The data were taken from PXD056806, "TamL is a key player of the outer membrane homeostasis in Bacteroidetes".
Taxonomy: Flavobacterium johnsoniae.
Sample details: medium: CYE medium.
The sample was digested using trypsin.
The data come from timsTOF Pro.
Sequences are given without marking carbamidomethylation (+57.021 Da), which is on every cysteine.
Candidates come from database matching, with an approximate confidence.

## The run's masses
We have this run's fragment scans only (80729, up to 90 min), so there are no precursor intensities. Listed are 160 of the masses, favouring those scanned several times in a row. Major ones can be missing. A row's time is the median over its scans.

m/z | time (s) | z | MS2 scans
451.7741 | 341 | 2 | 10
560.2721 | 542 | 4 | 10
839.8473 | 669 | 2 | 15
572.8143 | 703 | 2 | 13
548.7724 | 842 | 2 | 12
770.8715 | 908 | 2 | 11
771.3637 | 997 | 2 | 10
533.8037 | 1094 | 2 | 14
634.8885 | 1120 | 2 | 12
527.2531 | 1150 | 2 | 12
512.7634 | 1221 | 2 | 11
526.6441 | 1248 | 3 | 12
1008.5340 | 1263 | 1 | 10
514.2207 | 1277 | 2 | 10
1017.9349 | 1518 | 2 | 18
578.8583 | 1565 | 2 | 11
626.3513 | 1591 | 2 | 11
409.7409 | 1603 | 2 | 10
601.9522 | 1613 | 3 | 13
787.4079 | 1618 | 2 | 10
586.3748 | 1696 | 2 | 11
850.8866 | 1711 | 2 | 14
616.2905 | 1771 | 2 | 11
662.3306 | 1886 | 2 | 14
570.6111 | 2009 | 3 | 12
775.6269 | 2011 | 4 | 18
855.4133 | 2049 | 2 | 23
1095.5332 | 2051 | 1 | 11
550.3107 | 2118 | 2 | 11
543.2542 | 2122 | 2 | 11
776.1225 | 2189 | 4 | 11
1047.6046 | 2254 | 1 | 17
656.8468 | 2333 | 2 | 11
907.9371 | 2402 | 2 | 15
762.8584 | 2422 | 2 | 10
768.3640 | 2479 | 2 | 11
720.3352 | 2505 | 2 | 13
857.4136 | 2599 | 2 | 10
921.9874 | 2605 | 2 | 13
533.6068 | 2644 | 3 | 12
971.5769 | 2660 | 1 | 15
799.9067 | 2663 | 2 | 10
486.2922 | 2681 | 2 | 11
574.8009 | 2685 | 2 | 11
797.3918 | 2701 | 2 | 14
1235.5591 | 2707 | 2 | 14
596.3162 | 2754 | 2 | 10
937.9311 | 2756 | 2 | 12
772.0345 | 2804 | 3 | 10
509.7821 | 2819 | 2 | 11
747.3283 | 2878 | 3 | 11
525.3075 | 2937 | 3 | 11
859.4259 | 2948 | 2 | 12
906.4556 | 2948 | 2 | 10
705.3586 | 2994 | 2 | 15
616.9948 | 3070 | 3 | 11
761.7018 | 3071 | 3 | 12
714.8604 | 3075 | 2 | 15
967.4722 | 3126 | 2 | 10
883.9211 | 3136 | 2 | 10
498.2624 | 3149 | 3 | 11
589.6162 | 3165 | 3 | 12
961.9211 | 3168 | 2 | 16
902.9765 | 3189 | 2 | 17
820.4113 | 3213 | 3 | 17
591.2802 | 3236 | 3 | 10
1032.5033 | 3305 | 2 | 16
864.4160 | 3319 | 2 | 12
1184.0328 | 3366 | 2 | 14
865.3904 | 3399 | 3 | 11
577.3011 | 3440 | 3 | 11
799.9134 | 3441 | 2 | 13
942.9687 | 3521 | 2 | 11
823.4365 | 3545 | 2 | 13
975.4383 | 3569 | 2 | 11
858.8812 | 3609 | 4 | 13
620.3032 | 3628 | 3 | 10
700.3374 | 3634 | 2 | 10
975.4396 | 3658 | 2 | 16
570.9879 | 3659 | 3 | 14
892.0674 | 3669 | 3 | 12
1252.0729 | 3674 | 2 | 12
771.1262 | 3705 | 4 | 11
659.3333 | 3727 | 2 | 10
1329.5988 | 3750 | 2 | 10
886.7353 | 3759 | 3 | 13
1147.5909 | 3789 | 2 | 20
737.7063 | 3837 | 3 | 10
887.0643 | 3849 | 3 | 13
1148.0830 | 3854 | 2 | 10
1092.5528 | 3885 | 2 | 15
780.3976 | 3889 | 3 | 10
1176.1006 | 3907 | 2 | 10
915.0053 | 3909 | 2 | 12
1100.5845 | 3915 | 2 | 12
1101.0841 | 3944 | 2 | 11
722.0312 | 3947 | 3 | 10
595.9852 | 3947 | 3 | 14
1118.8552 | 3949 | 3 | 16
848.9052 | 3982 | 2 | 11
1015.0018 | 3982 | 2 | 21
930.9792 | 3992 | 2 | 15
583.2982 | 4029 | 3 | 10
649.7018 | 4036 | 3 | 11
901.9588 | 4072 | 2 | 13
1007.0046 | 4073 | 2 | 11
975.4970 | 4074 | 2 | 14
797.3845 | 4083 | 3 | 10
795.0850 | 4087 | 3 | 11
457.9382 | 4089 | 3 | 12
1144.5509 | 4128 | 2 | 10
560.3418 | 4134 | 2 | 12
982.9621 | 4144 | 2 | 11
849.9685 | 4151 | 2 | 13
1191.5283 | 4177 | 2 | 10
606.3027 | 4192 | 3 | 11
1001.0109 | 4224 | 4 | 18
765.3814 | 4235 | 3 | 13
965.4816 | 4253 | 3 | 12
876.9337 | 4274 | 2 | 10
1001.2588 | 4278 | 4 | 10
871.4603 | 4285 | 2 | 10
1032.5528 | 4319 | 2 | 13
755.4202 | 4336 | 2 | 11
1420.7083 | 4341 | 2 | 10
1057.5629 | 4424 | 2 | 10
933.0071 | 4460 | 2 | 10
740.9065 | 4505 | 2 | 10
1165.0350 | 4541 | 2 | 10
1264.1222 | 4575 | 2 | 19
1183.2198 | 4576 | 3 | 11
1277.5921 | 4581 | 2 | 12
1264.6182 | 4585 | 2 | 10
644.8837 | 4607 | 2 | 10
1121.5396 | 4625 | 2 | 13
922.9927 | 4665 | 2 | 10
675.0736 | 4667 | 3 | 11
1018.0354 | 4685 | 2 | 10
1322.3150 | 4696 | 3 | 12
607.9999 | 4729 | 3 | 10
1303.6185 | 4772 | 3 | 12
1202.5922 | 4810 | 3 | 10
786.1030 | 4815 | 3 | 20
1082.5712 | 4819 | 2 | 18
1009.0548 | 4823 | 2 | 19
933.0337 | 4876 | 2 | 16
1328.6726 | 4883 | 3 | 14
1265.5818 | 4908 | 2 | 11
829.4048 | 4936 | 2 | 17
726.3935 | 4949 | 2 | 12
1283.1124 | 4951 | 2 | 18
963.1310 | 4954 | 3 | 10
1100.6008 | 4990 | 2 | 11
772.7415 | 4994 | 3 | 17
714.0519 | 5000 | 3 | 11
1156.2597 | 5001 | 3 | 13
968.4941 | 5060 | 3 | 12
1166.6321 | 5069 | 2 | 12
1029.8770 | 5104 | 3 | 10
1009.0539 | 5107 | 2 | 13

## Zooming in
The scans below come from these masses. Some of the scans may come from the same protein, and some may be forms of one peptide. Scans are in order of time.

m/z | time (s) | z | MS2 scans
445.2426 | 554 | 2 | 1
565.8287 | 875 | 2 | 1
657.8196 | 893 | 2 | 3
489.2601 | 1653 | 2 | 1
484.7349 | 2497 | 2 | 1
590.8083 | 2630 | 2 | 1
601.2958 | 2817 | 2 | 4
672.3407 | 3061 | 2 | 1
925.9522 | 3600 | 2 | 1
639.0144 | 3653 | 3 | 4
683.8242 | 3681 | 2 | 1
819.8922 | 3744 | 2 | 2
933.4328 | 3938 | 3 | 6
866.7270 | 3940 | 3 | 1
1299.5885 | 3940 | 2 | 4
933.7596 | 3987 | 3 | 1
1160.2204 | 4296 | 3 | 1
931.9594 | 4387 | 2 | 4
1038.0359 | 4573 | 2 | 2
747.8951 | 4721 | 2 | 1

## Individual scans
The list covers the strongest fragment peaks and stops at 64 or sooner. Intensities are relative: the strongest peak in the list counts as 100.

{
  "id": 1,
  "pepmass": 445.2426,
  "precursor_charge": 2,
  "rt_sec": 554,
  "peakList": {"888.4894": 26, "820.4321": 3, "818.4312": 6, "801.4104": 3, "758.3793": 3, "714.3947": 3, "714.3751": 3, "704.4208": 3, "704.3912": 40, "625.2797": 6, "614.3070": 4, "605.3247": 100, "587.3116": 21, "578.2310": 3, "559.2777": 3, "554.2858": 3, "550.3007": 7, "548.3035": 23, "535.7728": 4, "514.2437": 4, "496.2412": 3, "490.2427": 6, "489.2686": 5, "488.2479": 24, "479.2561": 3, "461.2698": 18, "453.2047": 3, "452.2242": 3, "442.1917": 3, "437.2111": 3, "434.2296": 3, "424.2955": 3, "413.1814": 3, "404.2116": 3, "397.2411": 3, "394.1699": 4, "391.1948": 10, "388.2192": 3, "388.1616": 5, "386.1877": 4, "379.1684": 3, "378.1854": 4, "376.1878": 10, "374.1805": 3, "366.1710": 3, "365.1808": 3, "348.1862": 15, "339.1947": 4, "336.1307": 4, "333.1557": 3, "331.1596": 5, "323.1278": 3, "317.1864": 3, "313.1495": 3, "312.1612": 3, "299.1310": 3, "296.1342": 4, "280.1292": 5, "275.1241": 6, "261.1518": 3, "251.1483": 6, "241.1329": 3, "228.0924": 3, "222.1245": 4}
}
Putative peptide: ANVGSISNK
ID confidence: secure
Close rivals: nothing close
Source protein: SusC-like TonB-dependent receptor (Fjoh_1213, A5FKM4)
Peak assignments: 261.1518 [y2] | 331.1596 [y3-NH3] | 348.1862 [y3] | 461.2698 [y4] | 548.3035 [y5] | 587.3116 [y6-H2O] | 605.3247 [y6] | 704.3912 [y7] | 801.4104 [y8-NH3] | 818.4312 [y8]

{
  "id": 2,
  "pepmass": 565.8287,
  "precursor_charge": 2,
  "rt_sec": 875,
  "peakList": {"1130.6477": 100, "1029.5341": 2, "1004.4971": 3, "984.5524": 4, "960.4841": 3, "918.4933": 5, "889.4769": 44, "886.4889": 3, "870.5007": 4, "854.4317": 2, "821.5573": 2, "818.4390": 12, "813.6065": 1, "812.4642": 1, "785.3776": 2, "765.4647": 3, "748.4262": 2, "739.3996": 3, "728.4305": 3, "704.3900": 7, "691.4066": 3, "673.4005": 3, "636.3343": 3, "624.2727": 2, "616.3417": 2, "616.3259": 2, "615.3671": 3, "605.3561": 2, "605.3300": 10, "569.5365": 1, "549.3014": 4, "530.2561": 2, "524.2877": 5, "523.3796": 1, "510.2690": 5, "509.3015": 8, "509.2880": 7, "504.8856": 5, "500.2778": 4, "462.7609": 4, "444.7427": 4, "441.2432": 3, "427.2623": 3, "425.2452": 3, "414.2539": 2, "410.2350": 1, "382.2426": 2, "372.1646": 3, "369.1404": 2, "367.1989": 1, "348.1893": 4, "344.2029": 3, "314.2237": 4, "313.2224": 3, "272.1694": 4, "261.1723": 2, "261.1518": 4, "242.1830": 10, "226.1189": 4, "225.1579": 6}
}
Relative to scan 1, this peptide measures about 241.17 Da heavier. The peaks in common include scan 1's y2, y3, y6, y7 and y8.
Putative peptide: IKANVGSISNK
ID confidence: secure
Close rivals: nothing close
Source protein: SusC-like TonB-dependent receptor (Fjoh_1213, A5FKM4)
Peak assignments: 225.1579 [b2-NH3] | 242.1830 [b2] | 261.1518 [y2] | 313.2224 [b3] | 348.1893 [y3] | 410.2350 [b4-NH3] | 427.2623 [b4] | 500.2778 [y10-H2O++] | 509.2880 [y10++] | 509.3015 [b5-NH3] | 605.3300 [y6] | 704.3900 [y7] | 765.4647 [b8-H2O] | 818.4390 [y8] | 870.5007 [b9] | 889.4769 [y9] | 984.5524 [b10] | 1130.6477 [precursor]

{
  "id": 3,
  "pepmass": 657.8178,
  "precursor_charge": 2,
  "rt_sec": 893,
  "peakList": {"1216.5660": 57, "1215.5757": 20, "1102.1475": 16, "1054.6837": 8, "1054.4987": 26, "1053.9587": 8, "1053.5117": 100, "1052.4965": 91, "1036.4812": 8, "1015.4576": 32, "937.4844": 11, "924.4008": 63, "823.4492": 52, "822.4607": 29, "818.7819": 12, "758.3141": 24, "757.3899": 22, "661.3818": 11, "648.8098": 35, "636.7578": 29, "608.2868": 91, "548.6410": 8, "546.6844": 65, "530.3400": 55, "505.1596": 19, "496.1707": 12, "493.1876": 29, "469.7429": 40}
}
Putative peptide: VYDDYEVQRK
ID confidence: secure
Close rivals: nothing close
Source protein: Uncharacterized protein (SAMN05444388_102314, A0A1M5J024)
Peak assignments: 493.1876 [b4] | 530.3400 [y4] | 608.2868 [y9++] | 648.8098 [precursor-H2O++] | 822.4607 [y6] | 937.4844 [y7] | 1052.4965 [y8] | 1215.5757 [y9]

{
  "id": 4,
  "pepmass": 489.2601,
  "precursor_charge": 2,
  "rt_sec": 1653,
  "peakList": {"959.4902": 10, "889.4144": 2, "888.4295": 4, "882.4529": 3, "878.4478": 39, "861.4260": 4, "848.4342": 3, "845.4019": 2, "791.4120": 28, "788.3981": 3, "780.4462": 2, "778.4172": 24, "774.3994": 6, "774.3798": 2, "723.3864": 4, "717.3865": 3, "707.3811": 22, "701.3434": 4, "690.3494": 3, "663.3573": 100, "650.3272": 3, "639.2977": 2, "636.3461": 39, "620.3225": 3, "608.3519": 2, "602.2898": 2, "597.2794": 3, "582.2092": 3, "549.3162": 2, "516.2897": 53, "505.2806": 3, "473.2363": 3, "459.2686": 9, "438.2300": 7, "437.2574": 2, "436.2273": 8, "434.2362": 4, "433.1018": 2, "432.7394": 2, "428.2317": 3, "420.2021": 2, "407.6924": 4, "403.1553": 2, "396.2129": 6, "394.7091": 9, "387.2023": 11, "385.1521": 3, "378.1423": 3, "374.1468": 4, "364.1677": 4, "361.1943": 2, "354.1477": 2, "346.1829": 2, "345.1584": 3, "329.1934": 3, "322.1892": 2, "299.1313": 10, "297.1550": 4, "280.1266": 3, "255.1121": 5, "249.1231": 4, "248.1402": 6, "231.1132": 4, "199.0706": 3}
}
Putative peptide: VSQFGLNGR
ID confidence: secure
Close rivals: nothing close
Source protein: TonB-dependent receptor, plug (Fjoh_1490, A5FJU2)
Peak assignments: 297.1550 [b3-H2O] | 346.1829 [y3] | 396.2129 [y7++] | 459.2686 [y4] | 516.2897 [y5] | 663.3573 [y6] | 791.4120 [y7] | 861.4260 [y8-NH3] | 878.4478 [y8]

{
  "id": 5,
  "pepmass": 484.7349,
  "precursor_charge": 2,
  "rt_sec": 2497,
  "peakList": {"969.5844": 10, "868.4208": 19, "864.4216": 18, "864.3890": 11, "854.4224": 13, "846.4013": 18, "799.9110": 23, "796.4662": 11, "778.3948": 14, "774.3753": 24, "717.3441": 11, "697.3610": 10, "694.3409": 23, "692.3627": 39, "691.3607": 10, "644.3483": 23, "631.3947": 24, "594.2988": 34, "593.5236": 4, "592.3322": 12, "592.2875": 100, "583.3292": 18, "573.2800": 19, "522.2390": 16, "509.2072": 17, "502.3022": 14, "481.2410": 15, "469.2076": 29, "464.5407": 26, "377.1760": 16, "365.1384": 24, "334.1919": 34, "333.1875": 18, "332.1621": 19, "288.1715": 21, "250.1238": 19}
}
Putative peptide: NYVCVWK
ID confidence: secure
Close rivals: nothing close
Source protein: Thioredoxin-related protein (SAMN05444388_11575, A0A1M5V0N9)
Peak assignments: 333.1875 [y2] | 377.1760 [b3] | 592.2875 [y4] | 691.3607 [y5] | 854.4224 [y6]

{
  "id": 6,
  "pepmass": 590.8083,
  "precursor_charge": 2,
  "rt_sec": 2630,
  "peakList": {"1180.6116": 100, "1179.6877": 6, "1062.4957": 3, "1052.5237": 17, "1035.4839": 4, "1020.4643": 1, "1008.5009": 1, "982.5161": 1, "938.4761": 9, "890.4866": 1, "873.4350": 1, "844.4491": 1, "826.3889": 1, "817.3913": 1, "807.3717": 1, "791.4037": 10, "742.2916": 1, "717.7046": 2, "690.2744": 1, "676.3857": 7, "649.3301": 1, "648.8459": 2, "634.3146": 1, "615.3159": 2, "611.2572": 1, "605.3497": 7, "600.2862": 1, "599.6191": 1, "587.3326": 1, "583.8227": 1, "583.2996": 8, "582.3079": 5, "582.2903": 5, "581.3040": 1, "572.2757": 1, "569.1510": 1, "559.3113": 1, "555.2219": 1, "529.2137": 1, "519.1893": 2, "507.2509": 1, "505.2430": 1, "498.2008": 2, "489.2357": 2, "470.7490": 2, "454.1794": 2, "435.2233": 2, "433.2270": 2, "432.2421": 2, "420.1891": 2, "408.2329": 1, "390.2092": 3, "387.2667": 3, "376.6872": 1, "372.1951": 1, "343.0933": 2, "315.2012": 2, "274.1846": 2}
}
Putative peptide: KNFDASMLVR
ID confidence: secure
Close rivals: nothing close
Source protein: SusC-like TonB-dependent receptor (Fjoh_1213, A5FKM4)
Peak assignments: 274.1846 [y2] | 387.2667 [y3] | 390.2092 [b3] | 505.2430 [b4] | 582.2903 [precursor-NH3++] | 587.3326 [y5-H2O] | 605.3497 [y5] | 676.3857 [y6] | 791.4037 [y7] | 938.4761 [y8] | 1035.4839 [y9-NH3] | 1052.5237 [y9] | 1180.6116 [precursor]

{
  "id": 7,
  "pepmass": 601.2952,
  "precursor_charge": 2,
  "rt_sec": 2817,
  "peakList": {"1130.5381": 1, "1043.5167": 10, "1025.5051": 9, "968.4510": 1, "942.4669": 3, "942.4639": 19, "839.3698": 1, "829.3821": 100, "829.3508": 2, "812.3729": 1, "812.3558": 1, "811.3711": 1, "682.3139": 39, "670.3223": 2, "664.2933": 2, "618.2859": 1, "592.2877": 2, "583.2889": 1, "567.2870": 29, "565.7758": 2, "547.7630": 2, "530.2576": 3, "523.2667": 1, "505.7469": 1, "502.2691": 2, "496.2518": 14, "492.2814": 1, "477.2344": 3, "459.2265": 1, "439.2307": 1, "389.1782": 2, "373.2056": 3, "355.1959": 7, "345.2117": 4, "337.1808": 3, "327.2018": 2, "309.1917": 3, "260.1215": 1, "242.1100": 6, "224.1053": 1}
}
Putative peptide: no reliable match

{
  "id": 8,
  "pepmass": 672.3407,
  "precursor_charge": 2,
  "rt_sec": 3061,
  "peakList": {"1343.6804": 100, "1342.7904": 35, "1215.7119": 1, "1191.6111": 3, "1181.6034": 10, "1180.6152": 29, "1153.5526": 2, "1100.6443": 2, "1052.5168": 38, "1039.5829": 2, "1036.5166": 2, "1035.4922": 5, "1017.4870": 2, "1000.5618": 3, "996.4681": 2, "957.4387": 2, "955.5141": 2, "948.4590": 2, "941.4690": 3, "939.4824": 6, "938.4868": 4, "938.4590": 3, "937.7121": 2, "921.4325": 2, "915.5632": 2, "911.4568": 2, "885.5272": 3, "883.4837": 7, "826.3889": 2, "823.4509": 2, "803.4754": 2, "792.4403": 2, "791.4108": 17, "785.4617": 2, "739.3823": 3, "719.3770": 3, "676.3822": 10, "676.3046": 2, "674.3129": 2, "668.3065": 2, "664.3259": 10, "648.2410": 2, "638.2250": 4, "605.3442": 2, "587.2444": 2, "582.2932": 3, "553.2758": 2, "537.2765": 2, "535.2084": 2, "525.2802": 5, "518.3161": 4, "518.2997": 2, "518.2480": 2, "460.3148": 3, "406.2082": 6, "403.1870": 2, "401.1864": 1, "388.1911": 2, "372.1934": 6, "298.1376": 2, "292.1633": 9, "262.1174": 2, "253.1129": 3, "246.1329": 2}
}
Relative to scan 6, the neutral mass is about 163.06 Da heavier. Shared peaks include scan 6's y5, y6, y7, y8 and y9. Shifted by that mass: that scan's b3 to 553.2758 (b4 here), b4 to 668.3065 (b5 here).
Putative peptide: YKNFDASMLVR
ID confidence: secure
Close rivals: nothing close
Source protein: SusC-like TonB-dependent receptor (Fjoh_1213, A5FKM4)
Peak assignments: 292.1633 [b2] | 388.1911 [b3-H2O] | 406.2082 [b3] | 518.2480 [y9-NH3++] | 518.3161 [y4] | 525.2802 [a4] | 553.2758 [b4] | 582.2932 [y10-NH3++] | 605.3442 [y5] | 668.3065 [b5] | 676.3822 [y6] | 791.4108 [y7] | 826.3889 [b7] | 938.4868 [y8] | 1035.4922 [y9-NH3] | 1052.5168 [y9] | 1180.6152 [y10] | 1343.6804 [precursor]

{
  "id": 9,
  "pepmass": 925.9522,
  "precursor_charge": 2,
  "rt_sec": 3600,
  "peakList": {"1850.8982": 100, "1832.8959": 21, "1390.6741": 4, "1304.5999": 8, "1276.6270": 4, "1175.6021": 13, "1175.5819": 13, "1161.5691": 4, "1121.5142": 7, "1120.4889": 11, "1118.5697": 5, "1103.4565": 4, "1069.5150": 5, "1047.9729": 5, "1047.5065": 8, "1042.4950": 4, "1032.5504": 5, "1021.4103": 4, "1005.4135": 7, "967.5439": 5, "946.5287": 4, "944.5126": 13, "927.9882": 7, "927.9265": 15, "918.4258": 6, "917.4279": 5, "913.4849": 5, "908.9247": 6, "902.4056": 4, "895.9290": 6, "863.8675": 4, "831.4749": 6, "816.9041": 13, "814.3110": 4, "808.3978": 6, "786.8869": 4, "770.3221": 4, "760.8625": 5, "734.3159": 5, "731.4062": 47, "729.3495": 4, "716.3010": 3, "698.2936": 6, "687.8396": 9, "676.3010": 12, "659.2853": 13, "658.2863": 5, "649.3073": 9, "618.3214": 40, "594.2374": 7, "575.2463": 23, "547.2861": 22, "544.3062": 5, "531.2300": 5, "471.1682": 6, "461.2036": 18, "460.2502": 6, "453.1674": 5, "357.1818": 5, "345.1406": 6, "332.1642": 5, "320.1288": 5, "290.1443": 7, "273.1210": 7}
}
Putative peptide: SMLENTGSSNVLASAVDR
ID confidence: secure
Close rivals: nothing close
Source protein: SusC-like TonB-dependent receptor (Fjoh_1213, A5FKM4)
Peak assignments: 273.1210 [y2-NH3] | 290.1443 [y2] | 332.1642 [b3] | 345.1406 [int ENT] | 460.2502 [y4] | 461.2036 [b4] | 547.2861 [y5] | 575.2463 [b5] | 618.3214 [y6] | 658.2863 [b6-H2O] | 676.3010 [b6] | 716.3010 [b7-NH3] | 731.4062 [y7] | 808.3978 [y16-NH3++] | 816.9041 [y16++] | 917.4279 [precursor-NH3++] | 944.5126 [y9] | 1021.4103 [b10] | 1103.4565 [b11-NH3] | 1118.5697 [y11] | 1120.4889 [b11] | 1175.6021 [y12] | 1276.6270 [y13] | 1304.5999 [b13] | 1390.6741 [y14]

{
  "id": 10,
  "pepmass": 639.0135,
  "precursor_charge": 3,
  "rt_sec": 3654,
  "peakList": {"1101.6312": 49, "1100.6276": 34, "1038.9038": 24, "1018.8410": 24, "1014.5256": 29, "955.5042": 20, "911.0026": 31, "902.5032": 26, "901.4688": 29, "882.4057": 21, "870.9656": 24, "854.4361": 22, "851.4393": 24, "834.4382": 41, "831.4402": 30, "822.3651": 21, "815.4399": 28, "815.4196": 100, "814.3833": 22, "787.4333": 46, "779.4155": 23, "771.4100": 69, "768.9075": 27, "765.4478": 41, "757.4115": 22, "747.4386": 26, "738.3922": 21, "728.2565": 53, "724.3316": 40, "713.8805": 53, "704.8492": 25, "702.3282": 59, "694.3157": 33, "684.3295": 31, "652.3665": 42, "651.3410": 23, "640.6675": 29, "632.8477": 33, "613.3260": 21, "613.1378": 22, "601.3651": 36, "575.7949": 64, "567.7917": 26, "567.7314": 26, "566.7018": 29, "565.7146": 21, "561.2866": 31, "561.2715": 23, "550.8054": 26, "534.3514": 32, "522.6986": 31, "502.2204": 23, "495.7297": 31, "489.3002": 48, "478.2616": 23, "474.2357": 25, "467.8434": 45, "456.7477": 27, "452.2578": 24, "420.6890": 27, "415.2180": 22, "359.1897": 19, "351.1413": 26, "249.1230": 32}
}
Putative peptide: DRTELSIPTHIYLQTK
ID confidence: secure
Close rivals: nothing close
Source protein: Thioredoxin-related protein (SAMN05444388_11575, A0A1M5V0N9)
Peak assignments: 359.1897 [y3-NH3] | 456.7477 [b8++] | 489.3002 [y4] | 502.2204 [b4] | 550.8054 [y9++] | 575.7949 [b10++] | 652.3665 [y5] | 684.3295 [b6-H2O] | 702.3282 [b6] | 713.8805 [b12++] | 747.4386 [y6-H2O] | 765.4478 [y6] | 787.4333 [a7] | 815.4196 [b7] | 834.4382 [b14++] | 902.5032 [y7] | 1100.6276 [y9]

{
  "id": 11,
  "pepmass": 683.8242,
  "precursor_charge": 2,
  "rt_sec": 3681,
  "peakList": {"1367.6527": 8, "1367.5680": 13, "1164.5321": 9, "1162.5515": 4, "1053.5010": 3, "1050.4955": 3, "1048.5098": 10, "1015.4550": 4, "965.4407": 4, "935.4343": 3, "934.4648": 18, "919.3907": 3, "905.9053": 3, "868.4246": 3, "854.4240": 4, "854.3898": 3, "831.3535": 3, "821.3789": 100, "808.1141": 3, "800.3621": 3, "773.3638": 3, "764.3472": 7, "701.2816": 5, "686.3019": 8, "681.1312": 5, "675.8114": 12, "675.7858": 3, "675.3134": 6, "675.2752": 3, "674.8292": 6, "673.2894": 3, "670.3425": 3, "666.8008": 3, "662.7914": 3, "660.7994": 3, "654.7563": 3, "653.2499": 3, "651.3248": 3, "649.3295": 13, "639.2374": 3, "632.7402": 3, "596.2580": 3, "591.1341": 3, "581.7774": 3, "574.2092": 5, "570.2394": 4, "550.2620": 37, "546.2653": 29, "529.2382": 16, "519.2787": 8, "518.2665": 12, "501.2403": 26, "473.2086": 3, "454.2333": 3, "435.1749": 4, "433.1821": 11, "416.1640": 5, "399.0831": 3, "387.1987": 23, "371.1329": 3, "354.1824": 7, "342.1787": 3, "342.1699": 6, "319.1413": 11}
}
Putative peptide: GFNNIGDVYPDR
ID confidence: secure
Close rivals: nothing close
Source protein: TonB-dependent receptor, plug (Fjoh_1490, A5FJU2)
Peak assignments: 319.1413 [b3] | 342.1787 [int NNI] | 387.1987 [y3] | 433.1821 [b4] | 529.2382 [b5-NH3] | 546.2653 [b5] | 550.2620 [y4] | 581.7774 [y10++] | 649.3295 [y5] | 675.3134 [precursor-NH3++] | 701.2816 [b7-NH3] | 764.3472 [y6] | 800.3621 [b8-NH3] | 821.3789 [y7] | 934.4648 [y8] | 1048.5098 [y9] | 1162.5515 [y10]

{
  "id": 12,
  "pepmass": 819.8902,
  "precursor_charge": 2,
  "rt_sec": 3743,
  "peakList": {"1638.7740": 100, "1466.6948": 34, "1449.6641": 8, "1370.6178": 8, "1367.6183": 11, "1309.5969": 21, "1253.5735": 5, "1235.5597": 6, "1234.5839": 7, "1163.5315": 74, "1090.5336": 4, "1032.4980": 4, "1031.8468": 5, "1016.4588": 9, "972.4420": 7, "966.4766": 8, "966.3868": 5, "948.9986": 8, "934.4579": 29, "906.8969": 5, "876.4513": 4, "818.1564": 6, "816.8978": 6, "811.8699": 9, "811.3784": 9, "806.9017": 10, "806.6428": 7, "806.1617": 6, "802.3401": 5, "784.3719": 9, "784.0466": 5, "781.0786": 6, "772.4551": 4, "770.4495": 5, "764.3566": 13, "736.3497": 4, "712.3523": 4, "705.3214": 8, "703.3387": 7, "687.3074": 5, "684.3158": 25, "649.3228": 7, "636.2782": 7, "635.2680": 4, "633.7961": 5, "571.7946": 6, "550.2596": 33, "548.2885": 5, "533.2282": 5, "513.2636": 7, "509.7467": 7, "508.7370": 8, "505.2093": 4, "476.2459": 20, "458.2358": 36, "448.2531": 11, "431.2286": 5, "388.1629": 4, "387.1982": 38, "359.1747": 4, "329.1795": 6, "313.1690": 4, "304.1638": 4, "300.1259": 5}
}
Compared with scan 11, this peptide measures about 272.13 Da heavier. Shared peaks include that scan's y3, y4, y5, y6 and y8. Moved by the same mass: that scan's b4 to 705.3214 (b7 here).
Putative peptide: ATVGFNN(deam)IGDVYPDR
ID confidence: favoured
Close rivals: ATVGFN(deam)NIGDVYPDR (outside chance)
Source protein: TonB-dependent receptor, plug (Fjoh_1490, A5FJU2)
Peak assignments, taking the likeliest candidate: 304.1638 [int VGF] | 329.1795 [b4] | 387.1982 [y3] | 448.2531 [a5] | 458.2358 [b5-H2O] | 476.2459 [b5] | 533.2282 [y4-NH3] | 550.2596 [y4] | 649.3228 [y5] | 684.3158 [y12++] | 687.3074 [b7-H2O] | 705.3214 [b7] | 764.3566 [y6] | 784.3719 [y14++] | 811.3784 [precursor-NH3++] | 934.4579 [y8] | 972.4420 [b10-H2O] | 1163.5315 [y10] | 1234.5839 [b12-H2O] | 1235.5597 [b12-NH3] | 1367.6183 [y12] | 1449.6641 [y13-NH3] | 1466.6948 [y13] | 1638.7740 [precursor]

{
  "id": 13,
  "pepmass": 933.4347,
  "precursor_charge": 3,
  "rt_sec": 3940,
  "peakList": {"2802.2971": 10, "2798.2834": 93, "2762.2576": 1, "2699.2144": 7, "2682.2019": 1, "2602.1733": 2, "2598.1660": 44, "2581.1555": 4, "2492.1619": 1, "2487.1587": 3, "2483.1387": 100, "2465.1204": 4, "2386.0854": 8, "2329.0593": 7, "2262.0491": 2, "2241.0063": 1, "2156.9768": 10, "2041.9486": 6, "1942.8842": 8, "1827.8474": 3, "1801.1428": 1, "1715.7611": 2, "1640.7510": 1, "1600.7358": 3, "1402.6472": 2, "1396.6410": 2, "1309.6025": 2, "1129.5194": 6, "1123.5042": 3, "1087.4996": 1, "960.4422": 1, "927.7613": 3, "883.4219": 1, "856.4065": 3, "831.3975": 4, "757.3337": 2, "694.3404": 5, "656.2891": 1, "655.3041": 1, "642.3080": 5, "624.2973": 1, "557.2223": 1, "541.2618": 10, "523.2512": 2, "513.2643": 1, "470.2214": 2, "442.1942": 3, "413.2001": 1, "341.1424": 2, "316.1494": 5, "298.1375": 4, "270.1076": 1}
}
Putative peptide: VTDPGATDVNLDGFSSVYEHPEYSAK
ID confidence: secure
Close rivals: nothing close
Source protein: TonB-dependent receptor, plug (Fjoh_1490, A5FJU2)
Peak assignments: 270.1076 [int DPG] | 298.1375 [b3-H2O] | 316.1494 [b3] | 413.2001 [b4] | 442.1942 [int PGATD] | 470.2214 [b5] | 513.2643 [a6] | 523.2512 [b6-H2O] | 541.2618 [b6] | 624.2973 [b7-H2O] | 642.3080 [b7] | 655.3041 [y11++] | 694.3404 [y6] | 757.3337 [b8] | 831.3975 [y7] | 856.4065 [b9] | 927.7613 [precursor-NH3+++] | 960.4422 [y8] | 1123.5042 [y9] | 1129.5194 [y20++] | 1309.6025 [y11] | 1396.6410 [y12] | 1402.6472 [b14] | 1600.7358 [y14] | 1715.7611 [y15] | 1942.8842 [y17] | 2041.9486 [y18] | 2156.9768 [y19] | 2241.0063 [y20-NH3] | 2329.0593 [y21] | 2386.0854 [y22] | 2465.1204 [y23-H2O] | 2483.1387 [y23] | 2581.1555 [b24] | 2598.1660 [y24] | 2682.2019 [y25-NH3] | 2699.2144 [y25] | 2798.2834 [precursor]

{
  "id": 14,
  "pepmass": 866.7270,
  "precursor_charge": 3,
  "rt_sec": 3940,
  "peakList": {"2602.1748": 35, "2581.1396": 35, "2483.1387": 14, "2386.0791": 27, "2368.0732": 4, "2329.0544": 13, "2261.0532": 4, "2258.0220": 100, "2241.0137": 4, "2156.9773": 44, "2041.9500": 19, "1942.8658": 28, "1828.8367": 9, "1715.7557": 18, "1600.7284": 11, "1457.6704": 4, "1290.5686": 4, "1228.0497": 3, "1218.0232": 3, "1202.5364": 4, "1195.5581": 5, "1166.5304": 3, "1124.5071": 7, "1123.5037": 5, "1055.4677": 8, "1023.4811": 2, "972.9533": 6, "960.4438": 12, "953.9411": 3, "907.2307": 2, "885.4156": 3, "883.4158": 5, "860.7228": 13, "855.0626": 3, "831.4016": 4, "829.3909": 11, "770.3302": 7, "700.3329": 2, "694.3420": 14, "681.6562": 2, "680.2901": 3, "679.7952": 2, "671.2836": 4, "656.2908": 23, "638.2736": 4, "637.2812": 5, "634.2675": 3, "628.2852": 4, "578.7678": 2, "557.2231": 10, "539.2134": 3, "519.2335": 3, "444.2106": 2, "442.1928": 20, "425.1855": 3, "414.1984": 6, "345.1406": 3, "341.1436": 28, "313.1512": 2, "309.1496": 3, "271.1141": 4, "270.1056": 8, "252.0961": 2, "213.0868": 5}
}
Compared with scan 13, this peptide measures about 200.12 Da lighter. The peaks in common include scan 13's y14, y15, y17, y18, y19, y21, y22 and y23. Shifted by that mass: scan 13's b5 to 270.1056 (b3 here), b6 to 341.1436 (b4 here), b7 to 442.1928 (b5 here), b8 to 557.2231 (b6 here), b9 to 656.2908 (b7 here).
Putative peptide: DPGATDVNLDGFSSVYEHPEYSAK
ID confidence: secure
Close rivals: nothing close
Source protein: TonB-dependent receptor, plug (Fjoh_1490, A5FJU2)
Peak assignments: 213.0868 [b2] | 252.0961 [b3-H2O] | 270.1056 [b3] | 313.1512 [a4] | 341.1436 [b4] | 345.1406 [int GATD] | 414.1984 [a5] | 442.1928 [b5] | 539.2134 [b6-H2O] | 557.2231 [b6] | 638.2736 [b7-H2O] | 656.2908 [b7] | 694.3420 [y6] | 770.3302 [b8] | 831.4016 [y7] | 860.7228 [precursor-H2O+++] | 883.4158 [b9] | 960.4438 [y8] | 1055.4677 [b11] | 1123.5037 [y9] | 1124.5071 [y9 iso1] | 1202.5364 [b12] | 1218.0232 [b23-NH3++] | 1457.6704 [b15-H2O] | 1600.7284 [y14] | 1715.7557 [y15] | 1828.8367 [y16] | 1942.8658 [y17] | 2041.9500 [y18] | 2156.9773 [y19] | 2241.0137 [y20-NH3] | 2258.0220 [y20] | 2329.0544 [y21] | 2368.0732 [y22-H2O] | 2386.0791 [y22] | 2483.1387 [y23]

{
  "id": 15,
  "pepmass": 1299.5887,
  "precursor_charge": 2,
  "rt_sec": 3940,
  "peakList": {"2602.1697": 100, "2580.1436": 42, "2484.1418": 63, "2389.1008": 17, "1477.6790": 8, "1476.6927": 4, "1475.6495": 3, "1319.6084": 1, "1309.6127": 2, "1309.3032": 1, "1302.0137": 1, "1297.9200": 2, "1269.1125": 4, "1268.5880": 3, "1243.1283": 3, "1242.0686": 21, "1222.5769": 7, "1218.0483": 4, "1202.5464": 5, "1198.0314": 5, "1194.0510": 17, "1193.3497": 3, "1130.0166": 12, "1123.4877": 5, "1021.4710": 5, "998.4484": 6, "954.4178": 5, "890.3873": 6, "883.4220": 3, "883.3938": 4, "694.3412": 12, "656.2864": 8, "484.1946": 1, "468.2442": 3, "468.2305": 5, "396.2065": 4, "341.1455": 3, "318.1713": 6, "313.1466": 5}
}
The same neutral mass as scan 14, at another charge and at about the same time. The peaks in common include scan 14's b4, b7, b9, b12, y6 and y9.
Putative peptide: DPGATDVNLDGFSSVYEHPEYSAK
ID confidence: secure
Close rivals: nothing close
Source protein: TonB-dependent receptor, plug (Fjoh_1490, A5FJU2)
Peak assignments: 341.1455 [b4] | 468.2442 [y4] | 656.2864 [b7] | 694.3412 [y6] | 883.4220 [b9] | 998.4484 [b10] | 1021.4710 [y18++] | 1123.4877 [y9] | 1202.5464 [b12] | 1222.5769 [y10] | 1242.0686 [y23++] | 1309.6127 [y11] | 1475.6495 [b15]

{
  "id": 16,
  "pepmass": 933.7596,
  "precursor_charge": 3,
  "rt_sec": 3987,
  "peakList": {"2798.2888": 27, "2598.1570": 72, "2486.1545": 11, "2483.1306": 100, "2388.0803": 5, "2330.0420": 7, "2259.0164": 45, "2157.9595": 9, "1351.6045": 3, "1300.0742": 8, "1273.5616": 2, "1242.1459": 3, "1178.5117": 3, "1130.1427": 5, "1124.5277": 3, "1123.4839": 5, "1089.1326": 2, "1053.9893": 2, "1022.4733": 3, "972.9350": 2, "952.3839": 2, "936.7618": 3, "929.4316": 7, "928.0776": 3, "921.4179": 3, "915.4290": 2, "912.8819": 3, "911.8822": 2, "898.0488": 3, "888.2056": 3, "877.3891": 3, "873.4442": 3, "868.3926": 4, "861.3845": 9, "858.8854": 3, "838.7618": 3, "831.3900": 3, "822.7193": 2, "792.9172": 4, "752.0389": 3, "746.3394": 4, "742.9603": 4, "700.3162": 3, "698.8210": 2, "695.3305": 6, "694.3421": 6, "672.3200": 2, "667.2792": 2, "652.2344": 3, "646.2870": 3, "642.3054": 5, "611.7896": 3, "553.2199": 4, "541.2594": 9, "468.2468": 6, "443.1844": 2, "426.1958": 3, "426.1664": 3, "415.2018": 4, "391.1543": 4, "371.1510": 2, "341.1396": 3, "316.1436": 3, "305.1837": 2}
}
Putative peptide: VTDPGATDVN(deam)LDGFSSVYEHPEYSAK
ID confidence: uncertain
Close rivals: nothing close
Source protein: TonB-dependent receptor, plug (Fjoh_1490, A5FJU2), if the peptide is right
Peak assignments: 305.1837 [y3] | 468.2468 [y4] | 541.2594 [b6] | 611.7896 [y10++] | 642.3054 [b7] | 694.3421 [y6] | 698.8210 [y12++] | 831.3900 [y7] | 928.0776 [precursor-NH3+++] | 1123.4839 [y9] | 1300.0742 [y24++] | 2157.9595 [y19] | 2259.0164 [y20] | 2330.0420 [y21]

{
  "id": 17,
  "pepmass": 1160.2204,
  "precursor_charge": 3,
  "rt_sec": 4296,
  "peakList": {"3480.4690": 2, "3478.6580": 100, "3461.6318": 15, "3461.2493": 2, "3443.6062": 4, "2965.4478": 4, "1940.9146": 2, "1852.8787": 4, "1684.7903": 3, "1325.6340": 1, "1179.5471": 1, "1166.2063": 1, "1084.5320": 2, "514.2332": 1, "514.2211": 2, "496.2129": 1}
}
Putative peptide: NNPSTPAFTNT(-h2o)TPTLSPAPSTDLTNANQFAYSR
ID confidence: outside chance
Close rivals: NNPSTPAFT(-h2o)NTTPTLSPAPSTDLTNANQFAYSR (outside chance); NNPSTPAFTNTT(-h2o)PTLSPAPSTDLTNANQFAYSR (outside chance); NNPSTPAFTNTTPT(-h2o)LSPAPSTDLTNANQFAYSR (outside chance)
Source protein: TonB-dependent receptor, plug (Fjoh_1490, A5FJU2), if the peptide is right
Peak assignments, taking the likeliest candidate: 496.2129 [b5-H2O] | 514.2211 [b5] | 1325.6340 [b13] | 1684.7903 [y15] | 1852.8787 [y17] | 2965.4478 [y28] | 3478.6580 [precursor]

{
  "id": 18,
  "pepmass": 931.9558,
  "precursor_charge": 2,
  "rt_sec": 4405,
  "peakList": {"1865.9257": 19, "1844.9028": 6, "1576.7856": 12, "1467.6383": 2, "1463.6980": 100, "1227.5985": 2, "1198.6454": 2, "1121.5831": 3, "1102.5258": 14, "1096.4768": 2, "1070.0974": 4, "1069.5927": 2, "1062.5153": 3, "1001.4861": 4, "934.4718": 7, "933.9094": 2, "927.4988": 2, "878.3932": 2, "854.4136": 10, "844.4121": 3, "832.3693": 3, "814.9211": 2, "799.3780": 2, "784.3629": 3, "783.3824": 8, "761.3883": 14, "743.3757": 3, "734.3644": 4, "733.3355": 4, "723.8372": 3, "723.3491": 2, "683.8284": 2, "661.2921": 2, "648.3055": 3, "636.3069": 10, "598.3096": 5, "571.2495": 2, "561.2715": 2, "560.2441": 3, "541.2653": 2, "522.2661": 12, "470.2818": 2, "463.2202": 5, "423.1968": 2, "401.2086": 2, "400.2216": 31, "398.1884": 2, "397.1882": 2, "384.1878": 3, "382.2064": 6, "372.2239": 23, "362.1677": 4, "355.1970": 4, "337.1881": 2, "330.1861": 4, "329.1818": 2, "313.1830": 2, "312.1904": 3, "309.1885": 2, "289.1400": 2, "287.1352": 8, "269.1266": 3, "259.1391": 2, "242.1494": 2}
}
Putative peptide: AGSALPTYTFAFNPSYR
ID confidence: secure
Close rivals: nothing close
Source protein: SusC-like TonB-dependent receptor (Fjoh_1213, A5FKM4)
Peak assignments: 259.1391 [a4] | 269.1266 [b4-H2O] | 287.1352 [b4] | 312.1904 [int LPT] | 329.1818 [int GSAL] | 372.2239 [a5] | 382.2064 [b5-H2O] | 400.2216 [b5] | 463.2202 [int PTYT] | 522.2661 [y4] | 598.3096 [b7] | 636.3069 [y5] | 683.8284 [y11++] | 723.3491 [y12-H2O++] | 723.8372 [y12-NH3++] | 743.3757 [b8-H2O] | 761.3883 [b8] | 783.3824 [y6] | 844.4121 [b9-H2O] | 854.4136 [y7] | 1001.4861 [y8] | 1062.5153 [b11-H2O] | 1102.5258 [y9] | 1227.5985 [b12] | 1463.6980 [y12] | 1576.7856 [y13]

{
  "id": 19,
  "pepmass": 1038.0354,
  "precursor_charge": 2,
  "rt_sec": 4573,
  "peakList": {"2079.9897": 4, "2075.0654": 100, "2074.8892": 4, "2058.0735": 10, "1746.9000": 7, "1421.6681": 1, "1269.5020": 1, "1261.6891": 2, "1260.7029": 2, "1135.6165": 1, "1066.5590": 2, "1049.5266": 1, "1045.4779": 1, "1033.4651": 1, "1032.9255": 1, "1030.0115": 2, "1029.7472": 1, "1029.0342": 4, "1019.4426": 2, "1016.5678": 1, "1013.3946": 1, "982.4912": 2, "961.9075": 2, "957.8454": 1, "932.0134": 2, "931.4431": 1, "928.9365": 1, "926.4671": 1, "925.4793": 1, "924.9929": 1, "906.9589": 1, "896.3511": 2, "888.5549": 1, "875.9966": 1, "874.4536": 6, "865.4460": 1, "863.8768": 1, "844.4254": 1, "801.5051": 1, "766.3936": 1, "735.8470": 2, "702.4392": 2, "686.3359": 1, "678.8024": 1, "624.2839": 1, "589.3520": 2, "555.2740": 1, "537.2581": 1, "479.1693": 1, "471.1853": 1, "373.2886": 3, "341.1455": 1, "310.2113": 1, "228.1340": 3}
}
Putative peptide: INTPENFENQSVIDTLLK
ID confidence: probable
Close rivals: nothing close
Source protein: N-acetyltransferase domain-containing protein (SAMN05444388_10384, A0A1M5KHR7)
Peak assignments: 228.1340 [b2] | 537.2581 [b5-H2O] | 555.2740 [b5] | 589.3520 [y5] | 702.4392 [y6] | 801.5051 [y7] | 865.4460 [y15-NH3++] | 888.5549 [y8] | 1029.0342 [precursor-H2O++] | 1746.9000 [y15] | 2075.0654 [precursor]

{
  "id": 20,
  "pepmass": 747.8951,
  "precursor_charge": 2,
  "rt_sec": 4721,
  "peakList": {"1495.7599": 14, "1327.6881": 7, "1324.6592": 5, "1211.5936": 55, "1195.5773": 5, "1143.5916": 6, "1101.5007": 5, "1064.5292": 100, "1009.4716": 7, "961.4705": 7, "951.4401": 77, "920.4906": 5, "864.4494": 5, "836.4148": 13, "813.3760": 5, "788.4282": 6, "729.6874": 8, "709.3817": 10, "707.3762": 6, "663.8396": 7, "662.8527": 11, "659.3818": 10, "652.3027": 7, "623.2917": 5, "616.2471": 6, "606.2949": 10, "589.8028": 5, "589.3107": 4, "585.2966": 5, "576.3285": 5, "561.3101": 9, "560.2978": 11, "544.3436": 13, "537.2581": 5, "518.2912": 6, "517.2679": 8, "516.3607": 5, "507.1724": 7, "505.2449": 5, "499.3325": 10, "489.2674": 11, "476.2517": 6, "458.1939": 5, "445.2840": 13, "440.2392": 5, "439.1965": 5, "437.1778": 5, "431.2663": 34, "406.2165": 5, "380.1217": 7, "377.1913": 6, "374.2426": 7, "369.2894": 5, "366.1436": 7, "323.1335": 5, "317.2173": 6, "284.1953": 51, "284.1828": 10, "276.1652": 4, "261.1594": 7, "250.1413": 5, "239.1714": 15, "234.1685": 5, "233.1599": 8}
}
Putative peptide: AVLFLDEFDQIGK
ID confidence: secure
Close rivals: nothing close
Source protein: ATPase (BKM63_20070, A0A1J7BNF1)
Peak assignments: 261.1594 [int LF] | 284.1953 [b3] | 317.2173 [y3] | 374.2426 [int LFL] | 431.2663 [b4] | 445.2840 [y4] | 489.2674 [int LFLD] | 507.1724 [int DEFD] | 544.3436 [b5] | 560.2978 [y5] | 606.2949 [y10++] | 659.3818 [b6] | 662.8527 [y11++] | 707.3762 [y6] | 788.4282 [b7] | 836.4148 [y7] | 951.4401 [y8] | 1064.5292 [y9] | 1211.5936 [y10] | 1324.6592 [y11]

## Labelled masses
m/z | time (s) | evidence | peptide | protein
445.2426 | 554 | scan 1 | ANVGSISNK | SusC-like TonB-dependent receptor (A5FKM4)
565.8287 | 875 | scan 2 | IKANVGSISNK | SusC-like TonB-dependent receptor (A5FKM4)
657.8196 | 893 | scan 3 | VYDDYEVQRK | Uncharacterized protein (A0A1M5J024)
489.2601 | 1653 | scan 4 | VSQFGLNGR | TonB-dependent receptor, plug (A5FJU2)
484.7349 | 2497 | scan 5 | NYVCVWK | Thioredoxin-related protein (A0A1M5V0N9)
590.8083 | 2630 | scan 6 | KNFDASMLVR | SusC-like TonB-dependent receptor (A5FKM4)
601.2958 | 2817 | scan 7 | no label | -
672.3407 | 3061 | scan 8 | YKNFDASMLVR | SusC-like TonB-dependent receptor (A5FKM4)
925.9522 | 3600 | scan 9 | SMLENTGSSNVLASAVDR | SusC-like TonB-dependent receptor (A5FKM4)
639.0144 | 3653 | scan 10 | DRTELSIPTHIYLQTK | Thioredoxin-related protein (A0A1M5V0N9)
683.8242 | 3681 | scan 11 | GFNNIGDVYPDR | TonB-dependent receptor, plug (A5FJU2)
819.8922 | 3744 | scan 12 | ATVGFNN(deam)IGDVYPDR (site uncertain) | TonB-dependent receptor, plug (A5FJU2)
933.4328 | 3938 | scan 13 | VTDPGATDVNLDGFSSVYEHPEYSAK | TonB-dependent receptor, plug (A5FJU2)
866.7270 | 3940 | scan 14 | DPGATDVNLDGFSSVYEHPEYSAK | TonB-dependent receptor, plug (A5FJU2)
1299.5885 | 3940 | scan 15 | DPGATDVNLDGFSSVYEHPEYSAK | TonB-dependent receptor, plug (A5FJU2)
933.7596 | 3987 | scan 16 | VTDPGATDVN(deam)LDGFSSVYEHPEYSAK (only a guess) | TonB-dependent receptor, plug (A5FJU2), if the peptide is right
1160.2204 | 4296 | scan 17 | NNPSTPAFTNT(-h2o)TPTLSPAPSTDLTNANQFAYSR (only a guess) | TonB-dependent receptor, plug (A5FJU2), if the peptide is right
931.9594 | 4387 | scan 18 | AGSALPTYTFAFNPSYR | SusC-like TonB-dependent receptor (A5FKM4)
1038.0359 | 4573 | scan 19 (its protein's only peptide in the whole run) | INTPENFENQSVIDTLLK | N-acetyltransferase domain-containing protein (A0A1M5KHR7) (rests on one peptide)
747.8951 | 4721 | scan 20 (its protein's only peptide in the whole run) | AVLFLDEFDQIGK | ATPase (A0A1J7BNF1) (rests on one peptide)

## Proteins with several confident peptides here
- Scans 1, 2, 6, 8, 9 and 18: 6 peptides of SusC-like TonB-dependent receptor (Fjoh_1213, A5FKM4). These scans cover residues 821-831, 934-961 and 977-994 of its 1090 residues.
- Scans 4, 11, 12, 13, 14 and 15: 5 peptides of TonB-dependent receptor, plug (Fjoh_1490, A5FJU2). These scans cover residues 839-864, 881-895 and 930-938 of its 948 residues. Scans 16 and 17 may belong here too.
- Scans 5 and 10: 2 peptides of Thioredoxin-related protein (SAMN05444388_11575, A0A1M5V0N9). These scans cover residues 75-81 and 168-183 of its 391 residues.